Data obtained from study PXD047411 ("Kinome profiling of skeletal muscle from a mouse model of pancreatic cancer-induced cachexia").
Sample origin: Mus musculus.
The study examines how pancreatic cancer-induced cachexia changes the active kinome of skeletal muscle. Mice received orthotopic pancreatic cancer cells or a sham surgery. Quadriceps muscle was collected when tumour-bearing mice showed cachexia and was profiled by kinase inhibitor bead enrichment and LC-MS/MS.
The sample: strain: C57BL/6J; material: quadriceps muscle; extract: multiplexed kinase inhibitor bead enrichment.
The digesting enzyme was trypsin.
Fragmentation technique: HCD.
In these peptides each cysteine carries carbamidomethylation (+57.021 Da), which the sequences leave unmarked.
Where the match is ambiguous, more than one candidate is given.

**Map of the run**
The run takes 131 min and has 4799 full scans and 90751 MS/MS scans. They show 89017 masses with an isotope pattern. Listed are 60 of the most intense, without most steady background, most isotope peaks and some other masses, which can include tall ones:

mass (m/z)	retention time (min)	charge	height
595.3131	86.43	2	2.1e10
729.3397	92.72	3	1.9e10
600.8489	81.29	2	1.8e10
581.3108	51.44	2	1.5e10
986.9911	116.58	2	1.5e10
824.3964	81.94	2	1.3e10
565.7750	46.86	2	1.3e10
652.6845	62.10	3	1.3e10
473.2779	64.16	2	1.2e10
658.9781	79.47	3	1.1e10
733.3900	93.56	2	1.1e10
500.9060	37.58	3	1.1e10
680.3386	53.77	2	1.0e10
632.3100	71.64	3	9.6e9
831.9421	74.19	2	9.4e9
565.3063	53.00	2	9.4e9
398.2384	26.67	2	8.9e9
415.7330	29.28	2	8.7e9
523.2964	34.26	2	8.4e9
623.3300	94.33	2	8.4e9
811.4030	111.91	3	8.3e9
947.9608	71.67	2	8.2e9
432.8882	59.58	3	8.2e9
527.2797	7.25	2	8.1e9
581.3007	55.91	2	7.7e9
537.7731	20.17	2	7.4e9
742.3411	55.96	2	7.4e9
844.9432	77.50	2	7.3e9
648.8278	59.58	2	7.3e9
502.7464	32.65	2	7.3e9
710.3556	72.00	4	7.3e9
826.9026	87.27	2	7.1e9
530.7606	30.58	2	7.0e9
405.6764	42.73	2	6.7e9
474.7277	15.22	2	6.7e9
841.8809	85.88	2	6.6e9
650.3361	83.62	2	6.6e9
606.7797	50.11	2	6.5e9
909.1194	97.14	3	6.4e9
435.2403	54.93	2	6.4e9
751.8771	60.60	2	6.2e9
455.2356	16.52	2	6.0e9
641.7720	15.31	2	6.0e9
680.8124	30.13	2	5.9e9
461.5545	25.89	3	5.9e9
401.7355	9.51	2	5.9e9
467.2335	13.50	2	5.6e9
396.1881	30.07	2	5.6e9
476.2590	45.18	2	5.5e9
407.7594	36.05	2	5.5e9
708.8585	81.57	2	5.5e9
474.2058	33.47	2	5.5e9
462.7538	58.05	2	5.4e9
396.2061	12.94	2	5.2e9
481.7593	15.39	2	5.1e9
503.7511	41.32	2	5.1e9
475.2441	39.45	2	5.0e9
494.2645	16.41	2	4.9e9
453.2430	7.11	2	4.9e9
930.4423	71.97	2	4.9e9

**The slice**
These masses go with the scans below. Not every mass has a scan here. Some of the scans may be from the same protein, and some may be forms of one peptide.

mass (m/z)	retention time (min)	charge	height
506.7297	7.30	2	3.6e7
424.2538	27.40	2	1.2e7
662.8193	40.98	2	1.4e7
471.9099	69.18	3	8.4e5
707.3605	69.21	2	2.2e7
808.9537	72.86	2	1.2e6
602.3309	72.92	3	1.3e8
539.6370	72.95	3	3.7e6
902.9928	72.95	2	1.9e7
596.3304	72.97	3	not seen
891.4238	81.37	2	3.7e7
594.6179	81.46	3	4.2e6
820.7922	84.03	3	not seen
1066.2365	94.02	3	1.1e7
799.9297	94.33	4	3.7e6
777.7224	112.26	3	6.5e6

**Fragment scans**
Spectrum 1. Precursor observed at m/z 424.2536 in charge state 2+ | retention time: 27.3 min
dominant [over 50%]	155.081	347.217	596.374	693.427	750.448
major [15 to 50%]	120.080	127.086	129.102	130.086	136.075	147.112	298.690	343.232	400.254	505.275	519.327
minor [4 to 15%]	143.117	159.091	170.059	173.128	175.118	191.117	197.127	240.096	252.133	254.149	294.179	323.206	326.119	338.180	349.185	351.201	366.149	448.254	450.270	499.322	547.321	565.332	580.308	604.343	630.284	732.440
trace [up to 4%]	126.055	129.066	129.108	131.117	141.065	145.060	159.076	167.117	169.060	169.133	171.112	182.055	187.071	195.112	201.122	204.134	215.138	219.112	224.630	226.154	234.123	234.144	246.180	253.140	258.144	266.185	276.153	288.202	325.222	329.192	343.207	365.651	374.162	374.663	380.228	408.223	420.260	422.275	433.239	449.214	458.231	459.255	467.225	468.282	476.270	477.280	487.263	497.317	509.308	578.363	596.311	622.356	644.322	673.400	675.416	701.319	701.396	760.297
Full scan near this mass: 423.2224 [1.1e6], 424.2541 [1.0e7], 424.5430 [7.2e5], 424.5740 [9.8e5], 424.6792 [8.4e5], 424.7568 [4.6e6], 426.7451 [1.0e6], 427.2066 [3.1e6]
Leading candidate: PGPPVGPVK [secure]
Peak assignments: 127.086 (a2), 129.102 (y1-H2O), 130.086 (y1-NH3), 147.112 (y1), 155.081 (b2), 167.117 (int(PP-CO)), 169.133 (int(PV-CO)), 195.112 (int(PP)), 197.127 (int(PV)), 234.123 (b3-H2O), 246.180 (y2), 252.133 (b3), 254.149 (int(PVG)), 294.179 (int(PPV)), 298.690 (y6++), 325.222 (y3-H2O), 343.232 (y3), 347.217 (y7++), 349.185 (b4), 351.201 (int(GPPV)), 400.254 (y4), 420.260 (a5), 448.254 (b5), 450.270 (int(PVGPV)), 477.280 (a6), 487.263 (b6-H2O), 499.322 (y5), 505.275 (b6), 547.321 (int(PPVGPV)), 596.374 (y6), 673.400 (a8), 693.427 (y7), 701.396 (b8), 750.448 (y8)

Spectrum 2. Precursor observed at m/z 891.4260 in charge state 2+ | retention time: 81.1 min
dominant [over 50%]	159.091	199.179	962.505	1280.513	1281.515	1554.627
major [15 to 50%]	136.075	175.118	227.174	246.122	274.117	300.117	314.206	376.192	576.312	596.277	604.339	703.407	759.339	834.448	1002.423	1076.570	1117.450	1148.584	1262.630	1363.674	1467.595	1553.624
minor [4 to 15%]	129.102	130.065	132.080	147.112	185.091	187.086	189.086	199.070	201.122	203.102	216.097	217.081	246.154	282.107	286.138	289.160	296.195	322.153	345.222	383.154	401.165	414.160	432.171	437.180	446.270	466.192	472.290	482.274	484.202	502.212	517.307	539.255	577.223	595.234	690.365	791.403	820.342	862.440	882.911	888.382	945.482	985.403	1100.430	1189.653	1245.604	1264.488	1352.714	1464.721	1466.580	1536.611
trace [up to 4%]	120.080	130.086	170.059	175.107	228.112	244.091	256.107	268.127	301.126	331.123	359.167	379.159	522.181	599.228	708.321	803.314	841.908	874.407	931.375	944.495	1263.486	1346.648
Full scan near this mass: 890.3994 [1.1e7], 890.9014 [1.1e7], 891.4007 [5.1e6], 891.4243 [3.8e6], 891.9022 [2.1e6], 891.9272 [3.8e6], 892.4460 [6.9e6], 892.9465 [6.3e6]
Leading candidate: DTTTTNWQMVSATVAR [secure]
Peak assignments: 159.091 (immonium W), 175.118 (y1), 189.086 (a2), 199.070 (b2-H2O), 217.081 (b2), 246.154 (y2), 300.117 (b3-H2O), 345.222 (y3), 401.165 (b4-H2O), 446.270 (y4), 502.212 (b5-H2O), 517.307 (y5), 604.339 (y6), 703.407 (y7), 803.314 (b7-NH3), 820.342 (b7), 834.448 (y8), 882.911 (prec-NH3++), 931.375 (b8-NH3), 944.495 (y9-H2O), 945.482 (y9-NH3), 962.505 (y9), 1148.584 (y10), 1245.604 (y11-NH3), 1262.630 (y11), 1346.648 (y12-NH3), 1363.674 (y12), 1464.721 (y13)
Another precursor seems to contribute: LISWYDNEYGYSNR [z=2] - 227.174 (b2), 289.160 (y2), 314.206 (b3), 376.192 (y3), 539.255 (y4), 596.277 (y5), 759.339 (y6), 888.382 (y7), 1002.423 (y8), 1117.450 (y9), 1280.513 (y10), 1553.624 (y12)

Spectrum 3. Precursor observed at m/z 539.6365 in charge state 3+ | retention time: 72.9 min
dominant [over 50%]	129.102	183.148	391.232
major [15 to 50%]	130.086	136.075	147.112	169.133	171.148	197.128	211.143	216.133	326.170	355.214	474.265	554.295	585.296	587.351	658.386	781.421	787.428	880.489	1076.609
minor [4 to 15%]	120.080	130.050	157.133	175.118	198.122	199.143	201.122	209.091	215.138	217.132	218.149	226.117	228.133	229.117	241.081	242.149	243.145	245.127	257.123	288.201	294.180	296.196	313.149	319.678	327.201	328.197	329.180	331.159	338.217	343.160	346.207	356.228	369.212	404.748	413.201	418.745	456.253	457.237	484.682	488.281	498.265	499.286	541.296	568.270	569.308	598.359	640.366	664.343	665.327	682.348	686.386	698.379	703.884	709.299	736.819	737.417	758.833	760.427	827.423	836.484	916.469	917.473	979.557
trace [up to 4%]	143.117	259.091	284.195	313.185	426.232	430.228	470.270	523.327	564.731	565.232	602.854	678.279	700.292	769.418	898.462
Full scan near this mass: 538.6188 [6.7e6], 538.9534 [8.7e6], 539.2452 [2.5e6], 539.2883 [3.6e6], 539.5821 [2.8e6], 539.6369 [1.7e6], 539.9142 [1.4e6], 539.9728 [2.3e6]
Leading candidate: PLDSKPVVVQYPFK [secure]
Peak assignments: 120.080 (immonium F), 129.102 (y1-H2O), 130.086 (y1-NH3), 136.075 (immonium Y), 147.112 (y1), 169.133 (int(PV-CO)), 171.148 (int(VV-CO)), 183.148 (a2), 197.128 (int(PV)), 198.122 (int(SK-H2O)), 199.143 (int(VV)), 201.122 (int(LD-CO)), 211.143 (b2), 216.133 (int(SK)), 217.132 (int(PF-CO)), 228.133 (int(VQ)), 229.117 (int(LD)), 245.127 (int(PF)), 294.180 (y2), 296.196 (int(PVV)), 313.149 (int(DSK-H2O)), 313.185 (int(SKP)), 319.678 (b6++), 326.170 (b3), 327.201 (int(VVQ)), 331.159 (int(DSK)), 369.212 (b7++), 391.232 (y3), 413.201 (b4), 418.745 (b8++), 541.296 (b5), 554.295 (y4), 602.854 (y10++), 665.327 (y5-NH3), 682.348 (y5), 686.386 (int(PVVVQY)), 703.884 (y12++), 737.417 (b7), 760.427 (y13++), 781.421 (y6), 836.484 (b8), 880.489 (y7), 979.557 (y8), 1076.609 (y9)

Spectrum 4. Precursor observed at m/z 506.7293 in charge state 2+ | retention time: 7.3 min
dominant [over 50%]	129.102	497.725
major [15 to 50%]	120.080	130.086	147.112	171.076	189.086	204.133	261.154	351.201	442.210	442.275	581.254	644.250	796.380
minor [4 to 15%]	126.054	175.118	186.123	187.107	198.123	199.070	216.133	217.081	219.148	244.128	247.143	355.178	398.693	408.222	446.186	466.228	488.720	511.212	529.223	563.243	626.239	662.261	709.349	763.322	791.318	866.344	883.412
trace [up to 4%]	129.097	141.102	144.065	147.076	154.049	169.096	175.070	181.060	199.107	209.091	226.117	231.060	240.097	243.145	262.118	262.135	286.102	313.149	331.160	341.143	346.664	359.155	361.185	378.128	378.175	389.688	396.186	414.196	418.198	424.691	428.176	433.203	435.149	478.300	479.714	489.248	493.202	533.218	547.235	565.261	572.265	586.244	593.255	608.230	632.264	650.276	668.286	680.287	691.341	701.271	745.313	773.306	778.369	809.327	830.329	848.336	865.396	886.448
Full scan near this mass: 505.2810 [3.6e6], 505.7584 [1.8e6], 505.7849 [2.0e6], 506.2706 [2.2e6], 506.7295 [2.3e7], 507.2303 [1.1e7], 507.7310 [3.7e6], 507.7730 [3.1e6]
Leading candidate: ESSKDDFGK [secure]
Peak assignments: 120.080 (immonium F), 129.102 (y1-H2O), 130.086 (y1-NH3), 147.076 (int(SS-CO)), 147.112 (y1), 175.070 (int(SS)), 186.123 (y2-H2O), 187.107 (y2-NH3), 189.086 (a2), 198.123 (int(SK-H2O)), 199.070 (b2-H2O), 204.133 (y2), 216.133 (int(SK)), 217.081 (b2), 231.060 (int(DD)), 244.128 (int(KD)), 286.102 (b3-H2O), 313.149 (int(SKD-H2O)), 331.160 (int(SKD)), 346.664 (y6-NH3++), 351.201 (y3), 355.178 (y6++), 359.155 (int(KDD)), 378.128 (int(DDF)), 389.688 (y7-H2O++), 398.693 (y7++), 414.196 (b4-H2O), 433.203 (y8-H2O++), 435.149 (int(DDFG)), 442.210 (y8++), 446.186 (int(SKDD)), 466.228 (y4), 497.725 (prec-H2O++), 529.223 (b5-H2O), 547.235 (b5), 563.243 (y5-H2O), 581.254 (y5), 644.250 (b6-H2O), 662.261 (b6), 691.341 (y6-H2O), 709.349 (y6), 778.369 (y7-H2O), 791.318 (b7-H2O), 796.380 (y7), 809.327 (b7), 848.336 (b8-H2O), 865.396 (y8-H2O), 866.344 (b8), 883.412 (y8)

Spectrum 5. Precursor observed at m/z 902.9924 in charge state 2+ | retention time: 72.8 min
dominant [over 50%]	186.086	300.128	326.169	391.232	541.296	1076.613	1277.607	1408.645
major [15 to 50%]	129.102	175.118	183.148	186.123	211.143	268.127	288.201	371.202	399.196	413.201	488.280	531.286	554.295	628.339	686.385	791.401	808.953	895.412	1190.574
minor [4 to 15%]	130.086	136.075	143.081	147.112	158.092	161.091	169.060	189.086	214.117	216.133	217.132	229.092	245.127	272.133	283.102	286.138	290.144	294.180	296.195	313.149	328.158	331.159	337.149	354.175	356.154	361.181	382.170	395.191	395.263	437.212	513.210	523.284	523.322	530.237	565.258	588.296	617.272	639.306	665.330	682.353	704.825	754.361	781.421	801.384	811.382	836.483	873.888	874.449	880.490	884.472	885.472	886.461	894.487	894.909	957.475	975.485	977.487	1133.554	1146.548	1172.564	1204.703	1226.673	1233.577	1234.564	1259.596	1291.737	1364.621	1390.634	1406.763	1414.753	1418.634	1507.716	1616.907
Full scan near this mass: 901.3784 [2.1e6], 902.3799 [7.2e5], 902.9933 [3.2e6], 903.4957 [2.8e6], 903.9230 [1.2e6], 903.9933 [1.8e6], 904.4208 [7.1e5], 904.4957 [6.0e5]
Against scan 3, this peptide measures about 188.08 Da heavier. The two peak together, so the shorter may have broken off the longer in the ion source. Recurring here: that scan's y1, y2, y3, y4, y5, y6, y7 and y9.
Leading candidate: STPLDSKPVVVQYPFK [secure]
Peak assignments: 129.102 (y1-H2O), 130.086 (y1-NH3), 136.075 (immonium Y), 147.112 (y1), 161.091 (a2), 189.086 (b2), 268.127 (b3-H2O), 286.138 (b3), 294.180 (y2), 296.195 (int(PVV)), 313.149 (int(DSK-H2O)), 326.169 (int(PLD)), 331.159 (int(DSK)), 391.232 (y3), 395.263 (int(PVVV)), 413.201 (int(PLDS)), 523.322 (int(PVVVQ)), 541.296 (int(PLDSK)), 554.295 (y4), 665.330 (y5-NH3), 682.353 (y5), 686.385 (int(PVVVQY)), 781.421 (y6), 808.953 (y14++), 880.490 (y7), 894.487 (prec-NH3++), 1076.613 (y9), 1204.703 (y10), 1291.737 (y11), 1406.763 (y12), 1414.753 (b13), 1616.907 (y14)

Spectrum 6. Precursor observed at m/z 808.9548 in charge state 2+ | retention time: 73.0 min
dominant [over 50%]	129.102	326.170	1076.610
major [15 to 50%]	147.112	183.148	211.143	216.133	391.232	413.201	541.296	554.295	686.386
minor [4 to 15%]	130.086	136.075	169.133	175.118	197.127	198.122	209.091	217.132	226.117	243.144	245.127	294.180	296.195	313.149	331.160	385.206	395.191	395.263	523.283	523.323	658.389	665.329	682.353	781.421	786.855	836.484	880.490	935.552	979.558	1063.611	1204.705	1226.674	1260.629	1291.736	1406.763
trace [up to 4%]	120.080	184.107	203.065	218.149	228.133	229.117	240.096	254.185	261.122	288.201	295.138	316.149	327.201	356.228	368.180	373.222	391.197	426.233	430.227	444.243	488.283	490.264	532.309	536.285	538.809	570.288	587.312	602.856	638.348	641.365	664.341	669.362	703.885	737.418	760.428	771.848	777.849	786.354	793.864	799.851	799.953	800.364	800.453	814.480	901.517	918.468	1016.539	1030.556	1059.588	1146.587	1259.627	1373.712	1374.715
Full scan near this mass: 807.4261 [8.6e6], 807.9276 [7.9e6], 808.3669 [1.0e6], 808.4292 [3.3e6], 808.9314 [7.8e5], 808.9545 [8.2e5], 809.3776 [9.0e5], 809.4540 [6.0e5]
The same neutral mass as scan 3, in a different charge state and at about the same time. Shared peaks include that scan's y5, y6, y7, y8, y9, y10++, y12++ and y13++.
Leading candidate: PLDSKPVVVQYPFK [secure]
Peak assignments: 120.080 (immonium F), 129.102 (y1-H2O), 130.086 (y1-NH3), 136.075 (immonium Y), 147.112 (y1), 169.133 (int(PV-CO)), 183.148 (a2), 197.127 (int(PV)), 198.122 (int(SK-H2O)), 203.065 (int(DS)), 211.143 (b2), 216.133 (int(SK)), 217.132 (int(PF-CO)), 228.133 (int(VQ)), 229.117 (int(LD)), 245.127 (int(PF)), 261.122 (int(YP)), 294.180 (y2), 296.195 (int(PVV)), 313.149 (int(DSK-H2O)), 316.149 (int(LDS)), 326.170 (b3), 327.201 (int(VVQ)), 331.160 (int(DSK)), 373.222 (y3-H2O), 385.206 (a4), 391.197 (int(VQY)), 391.232 (y3), 395.191 (b4-H2O), 395.263 (int(PVVV)), 413.201 (b4), 444.243 (int(LDSK)), 490.264 (int(VVQY)), 523.283 (b5-H2O), 523.323 (int(PVVVQ)), 532.309 (b10++), 536.285 (y4-H2O), 538.809 (y9++), 541.296 (b5), 554.295 (y4), 602.856 (y10++), 638.348 (b6), 665.329 (y5-NH3), 682.353 (y5), 686.386 (int(PVVVQY)), 703.885 (y12++), 737.418 (b7), 760.428 (y13++), 781.421 (y6), 799.953 (prec-H2O++), 800.453 (prec-H2O++ iso1), 836.484 (b8), 880.490 (y7), 935.552 (b9), 979.558 (y8), 1059.588 (y9-NH3), 1063.611 (b10), 1076.610 (y9), 1204.705 (y10), 1226.674 (b11), 1291.736 (y11), 1406.763 (y12)

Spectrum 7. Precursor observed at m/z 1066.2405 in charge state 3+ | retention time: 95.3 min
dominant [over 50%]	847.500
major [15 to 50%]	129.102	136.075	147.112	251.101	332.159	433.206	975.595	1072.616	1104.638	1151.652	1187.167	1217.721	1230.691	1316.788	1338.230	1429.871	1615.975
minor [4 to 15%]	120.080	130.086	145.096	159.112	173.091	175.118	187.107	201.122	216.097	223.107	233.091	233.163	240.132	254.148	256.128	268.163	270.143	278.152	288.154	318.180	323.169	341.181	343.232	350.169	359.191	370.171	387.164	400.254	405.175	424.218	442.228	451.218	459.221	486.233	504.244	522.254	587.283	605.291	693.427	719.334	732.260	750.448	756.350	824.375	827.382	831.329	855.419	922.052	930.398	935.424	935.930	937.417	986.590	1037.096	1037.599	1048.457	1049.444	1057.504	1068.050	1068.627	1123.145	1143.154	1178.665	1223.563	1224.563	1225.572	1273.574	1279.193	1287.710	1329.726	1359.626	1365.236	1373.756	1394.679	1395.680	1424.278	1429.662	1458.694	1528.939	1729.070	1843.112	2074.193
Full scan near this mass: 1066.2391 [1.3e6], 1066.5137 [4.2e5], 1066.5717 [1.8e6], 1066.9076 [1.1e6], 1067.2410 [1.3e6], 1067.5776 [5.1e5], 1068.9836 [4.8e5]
Against scan 1, this peptide measures about 2349.21 Da heavier. The peaks in common include that scan's y1, y3, y4, y7 and y8.
Leading candidate: YSVTATNSAGTATENLSVIVLEKPGPPVGPVK [secure]
Peak assignments: 129.102 (y1-H2O), 130.086 (y1-NH3), 136.075 (immonium Y), 145.096 (int(TA-CO)), 147.112 (y1), 159.112 (int(SV-CO)), 173.091 (int(TA)), 187.107 (int(SV)), 201.122 (int(VT)), 216.097 (int(TN)), 223.107 (a2), 233.091 (b2-H2O), 251.101 (b2), 254.148 (int(PVG)), 270.143 (int(SVT-H2O)), 288.154 (int(SVT)), 332.159 (b3-H2O), 343.232 (y3), 350.169 (b3), 359.191 (int(SVTA)), 400.254 (y4), 433.206 (b4-H2O), 451.218 (b4), 504.244 (b5-H2O), 522.254 (b5), 605.291 (b6-H2O), 693.427 (y7), 719.334 (b7-H2O), 750.448 (y8), 824.375 (b8), 847.500 (y9), 922.052 (y18++), 975.595 (y10), 1037.096 (y20++), 1037.599 (y20++ iso1), 1072.616 (y21++), 1104.638 (y11), 1123.145 (y22++), 1151.652 (y23++), 1178.665 (y24-NH3++), 1187.167 (y24++), 1217.721 (y12), 1225.572 (b13), 1230.691 (y25++), 1279.193 (y26-NH3++), 1287.710 (y26++), 1316.788 (y13), 1329.726 (y27-NH3++), 1338.230 (y27++), 1365.236 (y28-NH3++), 1373.756 (y28++), 1424.278 (y29++), 1429.871 (y14), 1528.939 (y15), 1615.975 (y16), 1729.070 (y17), 1843.112 (y18)

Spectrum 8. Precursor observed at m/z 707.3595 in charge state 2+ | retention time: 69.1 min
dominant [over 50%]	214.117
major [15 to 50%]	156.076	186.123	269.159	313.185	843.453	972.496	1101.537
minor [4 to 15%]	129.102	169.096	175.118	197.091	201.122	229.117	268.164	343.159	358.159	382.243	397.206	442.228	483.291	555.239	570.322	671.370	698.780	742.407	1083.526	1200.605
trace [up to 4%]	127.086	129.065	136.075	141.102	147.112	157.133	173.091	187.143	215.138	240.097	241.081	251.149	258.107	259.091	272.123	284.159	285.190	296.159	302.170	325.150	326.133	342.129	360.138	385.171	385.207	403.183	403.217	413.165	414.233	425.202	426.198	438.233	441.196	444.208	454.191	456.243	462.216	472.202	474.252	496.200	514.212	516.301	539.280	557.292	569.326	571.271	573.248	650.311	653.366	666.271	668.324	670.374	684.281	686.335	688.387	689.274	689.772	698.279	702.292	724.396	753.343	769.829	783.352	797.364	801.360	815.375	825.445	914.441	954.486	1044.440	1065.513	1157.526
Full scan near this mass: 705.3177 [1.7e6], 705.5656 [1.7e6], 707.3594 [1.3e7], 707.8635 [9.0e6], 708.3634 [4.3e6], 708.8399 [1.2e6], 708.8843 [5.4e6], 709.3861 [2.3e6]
Leading candidate: VNVEETATSTILH [secure]
Peak assignments: 156.076 (y1), 173.091 (int(TA)), 186.123 (a2), 187.143 (int(TI-CO)), 197.091 (b2-NH3), 201.122 (int(VE-CO)), 214.117 (b2), 215.138 (int(TI)), 229.117 (int(VE)), 241.081 (int(EE-H2O)), 251.149 (y2-H2O), 259.091 (int(EE)), 269.159 (y2), 284.159 (int(STI-H2O)), 285.190 (a3), 296.159 (b3-NH3), 302.170 (int(STI)), 313.185 (b3), 325.150 (int(NVE-H2O)), 342.129 (int(EET-H2O)), 343.159 (int(NVE)), 358.159 (int(VEE)), 360.138 (int(EET)), 382.243 (y3), 403.183 (int(ETAT)), 403.217 (int(TSTI)), 414.233 (a4), 425.202 (b4-NH3), 442.228 (b4), 472.202 (int(NVEE)), 483.291 (y4), 570.322 (y5), 571.271 (b5), 671.370 (y6), 724.396 (y7-H2O), 742.407 (y7), 825.445 (y8-H2O), 843.453 (y8), 954.486 (y9-H2O), 972.496 (y9), 1083.526 (y10-H2O), 1101.537 (y10), 1200.605 (y11)

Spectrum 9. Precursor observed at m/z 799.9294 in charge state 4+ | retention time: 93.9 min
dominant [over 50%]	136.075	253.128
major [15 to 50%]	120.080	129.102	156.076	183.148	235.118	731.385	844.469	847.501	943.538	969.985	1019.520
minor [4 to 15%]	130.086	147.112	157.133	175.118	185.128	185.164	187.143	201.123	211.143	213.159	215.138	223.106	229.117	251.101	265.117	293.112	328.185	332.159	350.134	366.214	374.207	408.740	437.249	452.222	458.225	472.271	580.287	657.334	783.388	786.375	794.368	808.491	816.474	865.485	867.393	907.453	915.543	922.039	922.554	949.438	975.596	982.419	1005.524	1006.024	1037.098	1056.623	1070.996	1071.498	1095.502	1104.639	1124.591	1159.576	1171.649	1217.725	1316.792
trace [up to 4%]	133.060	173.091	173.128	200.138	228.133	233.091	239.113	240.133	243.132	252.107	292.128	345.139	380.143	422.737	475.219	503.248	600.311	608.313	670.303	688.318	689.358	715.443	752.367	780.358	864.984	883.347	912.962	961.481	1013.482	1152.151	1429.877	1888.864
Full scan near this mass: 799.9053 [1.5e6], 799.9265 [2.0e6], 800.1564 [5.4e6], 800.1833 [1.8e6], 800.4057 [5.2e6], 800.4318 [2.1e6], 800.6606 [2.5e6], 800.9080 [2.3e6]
Same neutral mass as scan 7, in a different charge state. The peaks in common include scan 7's y1, y9, y10, y11, y12, y13, y14 and y20++.
Leading candidate: YSVTATNSAGTATENLSVIVLEKPGPPVGPVK [probable]
Peak assignments: 129.102 (y1-H2O), 130.086 (y1-NH3), 136.075 (immonium Y), 147.112 (y1), 223.106 (a2), 233.091 (b2-H2O), 251.101 (b2), 332.159 (b3-H2O), 715.443 (y14++), 808.491 (y16++), 847.501 (y9), 975.596 (y10), 1037.098 (y20++), 1104.639 (y11), 1217.725 (y12), 1316.792 (y13), 1429.877 (y14)

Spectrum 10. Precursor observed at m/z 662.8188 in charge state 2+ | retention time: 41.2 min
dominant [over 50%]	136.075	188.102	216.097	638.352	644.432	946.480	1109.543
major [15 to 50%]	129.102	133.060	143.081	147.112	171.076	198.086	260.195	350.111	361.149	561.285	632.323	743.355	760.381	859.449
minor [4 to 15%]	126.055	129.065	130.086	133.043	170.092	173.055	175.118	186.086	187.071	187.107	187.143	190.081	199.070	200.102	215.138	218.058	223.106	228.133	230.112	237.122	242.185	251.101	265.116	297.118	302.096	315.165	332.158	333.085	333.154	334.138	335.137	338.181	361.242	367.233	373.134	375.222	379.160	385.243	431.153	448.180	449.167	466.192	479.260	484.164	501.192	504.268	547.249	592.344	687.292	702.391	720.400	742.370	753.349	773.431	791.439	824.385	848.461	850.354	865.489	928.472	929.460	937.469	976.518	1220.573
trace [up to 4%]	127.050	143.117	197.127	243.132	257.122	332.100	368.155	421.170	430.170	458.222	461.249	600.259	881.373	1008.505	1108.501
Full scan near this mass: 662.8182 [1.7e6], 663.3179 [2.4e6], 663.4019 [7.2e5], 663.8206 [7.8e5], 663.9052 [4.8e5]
Leading candidate: NTYSVQAGEDLK [secure]
Peak assignments: 129.065 (int(AG)), 129.102 (y1-H2O), 130.086 (y1-NH3), 136.075 (immonium Y), 147.112 (y1), 187.071 (int(GE)), 187.107 (int(SV)), 188.102 (a2), 198.086 (b2-H2O), 199.070 (b2-NH3), 200.102 (int(QA)), 216.097 (b2), 223.106 (int(YS-CO)), 228.133 (int(VQ)), 237.122 (int(TY-CO)), 242.185 (y2-H2O), 251.101 (int(YS)), 257.122 (int(QAG)), 260.195 (y2), 265.116 (int(TY)), 302.096 (int(GED)), 315.165 (int(SVQ)), 361.149 (b3-H2O), 373.134 (int(AGED)), 375.222 (y3), 379.160 (b3), 448.180 (b4-H2O), 449.167 (b4-NH3), 466.192 (b4), 504.268 (y4), 547.249 (b5-H2O), 561.285 (y5), 632.323 (y6), 742.370 (y7-H2O), 743.355 (y7-NH3), 760.381 (y7), 859.449 (y8), 928.472 (y9-H2O), 929.460 (y9-NH3), 946.480 (y9), 1109.543 (y10)

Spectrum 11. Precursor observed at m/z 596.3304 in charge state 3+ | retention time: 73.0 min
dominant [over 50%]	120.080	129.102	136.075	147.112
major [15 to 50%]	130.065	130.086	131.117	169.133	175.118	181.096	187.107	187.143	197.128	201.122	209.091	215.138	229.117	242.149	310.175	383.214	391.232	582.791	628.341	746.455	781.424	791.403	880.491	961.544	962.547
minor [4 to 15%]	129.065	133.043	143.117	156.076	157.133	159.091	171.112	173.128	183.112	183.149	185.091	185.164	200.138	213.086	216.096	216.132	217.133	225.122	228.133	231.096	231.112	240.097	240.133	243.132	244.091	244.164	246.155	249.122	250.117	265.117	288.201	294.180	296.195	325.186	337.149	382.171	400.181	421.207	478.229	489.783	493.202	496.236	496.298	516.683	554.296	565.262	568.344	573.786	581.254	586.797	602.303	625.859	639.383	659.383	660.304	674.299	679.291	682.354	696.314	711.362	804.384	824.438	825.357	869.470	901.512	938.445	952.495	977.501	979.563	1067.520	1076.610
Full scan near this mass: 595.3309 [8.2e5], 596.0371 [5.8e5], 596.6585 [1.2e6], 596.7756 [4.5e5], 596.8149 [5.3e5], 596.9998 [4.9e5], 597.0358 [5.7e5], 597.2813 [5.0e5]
Leading candidate: ST(-18.01)PLDSKPVVVQYPFK [uncertain]; alternatively S(-18.01)TPLDSKPVVVQYPFK [outside chance]; alternatively STPLD(-18.01)SKPVVVQYPFK [outside chance]
The fragments leave the site open.
Peak assignments for the first candidate: 120.080 (immonium F), 129.102 (y1-H2O), 130.086 (y1-NH3), 136.075 (immonium Y), 147.112 (y1), 240.133 (a3), 250.117 (b3-H2O), 294.180 (y2), 296.195 (int(PVV)), 391.232 (y3), 478.229 (b5-H2O), 496.236 (b5), 554.296 (y4), 565.262 (b6-H2O), 682.354 (y5), 711.362 (b7), 781.424 (y6), 880.491 (y7), 979.563 (y8), 1076.610 (y9)

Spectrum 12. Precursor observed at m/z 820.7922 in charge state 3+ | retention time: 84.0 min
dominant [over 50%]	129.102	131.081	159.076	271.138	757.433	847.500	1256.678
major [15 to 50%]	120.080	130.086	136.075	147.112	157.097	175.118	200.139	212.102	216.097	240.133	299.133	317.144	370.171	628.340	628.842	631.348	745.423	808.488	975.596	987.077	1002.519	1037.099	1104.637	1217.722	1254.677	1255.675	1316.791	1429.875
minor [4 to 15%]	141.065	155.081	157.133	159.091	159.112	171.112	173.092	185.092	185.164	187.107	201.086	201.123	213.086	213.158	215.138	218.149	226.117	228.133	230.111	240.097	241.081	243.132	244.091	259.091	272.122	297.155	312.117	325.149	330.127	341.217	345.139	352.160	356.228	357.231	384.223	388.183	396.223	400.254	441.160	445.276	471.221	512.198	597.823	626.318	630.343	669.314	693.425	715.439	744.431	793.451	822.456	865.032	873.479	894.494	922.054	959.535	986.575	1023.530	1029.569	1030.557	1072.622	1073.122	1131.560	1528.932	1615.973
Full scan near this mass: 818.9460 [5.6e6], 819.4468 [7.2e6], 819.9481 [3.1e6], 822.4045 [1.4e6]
Compared with scan 9, this peptide measures about 736.33 Da lighter. Shared peaks include that scan's y10, y11, y12, y13, y14, y14++, y16++ and y20++.
Leading candidate: SAGTATENLSVIVLEKPGPPVGPVK [secure]
Peak assignments: 129.102 (y1-H2O), 130.086 (y1-NH3), 131.081 (a2), 141.065 (b2-H2O), 147.112 (y1), 159.076 (b2), 212.102 (int(AGT-H2O)), 216.097 (b3), 230.111 (int(AGT)), 299.133 (b4-H2O), 317.144 (b4), 345.139 (int(TEN)), 370.171 (b5-H2O), 388.183 (b5), 400.254 (y4), 471.221 (b6-H2O), 693.425 (y7), 715.439 (y14++), 808.488 (y16++), 847.500 (y9), 865.032 (y17++), 922.054 (y18++), 975.596 (y10), 986.575 (y19++), 987.077 (y19++ iso1), 1037.099 (y20++), 1072.622 (y21++), 1073.122 (y21++ iso1), 1104.637 (y11), 1217.722 (y12), 1316.791 (y13), 1429.875 (y14), 1528.932 (y15), 1615.973 (y16)

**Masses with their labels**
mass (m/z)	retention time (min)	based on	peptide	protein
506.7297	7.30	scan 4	ESSKDDFGK	Ttn
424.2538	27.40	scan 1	PGPPVGPVK	Ttn
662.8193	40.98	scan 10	NTYSVQAGEDLK	Ttn
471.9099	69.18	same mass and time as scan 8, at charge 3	VNVEETATSTILH	Ttn
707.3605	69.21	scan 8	VNVEETATSTILH	Ttn
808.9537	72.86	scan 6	PLDSKPVVVQYPFK	Ttn
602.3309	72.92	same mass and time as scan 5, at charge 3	STPLDSKPVVVQYPFK	Ttn
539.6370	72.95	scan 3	PLDSKPVVVQYPFK	Ttn
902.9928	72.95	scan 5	STPLDSKPVVVQYPFK	Ttn
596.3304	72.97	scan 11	ST(-18.01)PLDSKPVVVQYPFK (site uncertain)	Ttn
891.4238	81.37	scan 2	DTTTTNWQMVSATVAR	Ttn
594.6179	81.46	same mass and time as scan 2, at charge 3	DTTTTNWQMVSATVAR	Ttn
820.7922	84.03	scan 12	SAGTATENLSVIVLEKPGPPVGPVK	Ttn
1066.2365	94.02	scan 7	YSVTATNSAGTATENLSVIVLEKPGPPVGPVK	Ttn
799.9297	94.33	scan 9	YSVTATNSAGTATENLSVIVLEKPGPPVGPVK	Ttn
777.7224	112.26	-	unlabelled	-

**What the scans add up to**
- Scans 1, 2, 3, 4, 5, 6, 7, 8, 9, 10, 11 and 12: 9 peptides of Titin (Ttn, A2ASS6). These scans cover residues 26108-26119, 26147-26159, 26162-26202, 26235-26250 and 26277-26292 of its 35213 residues.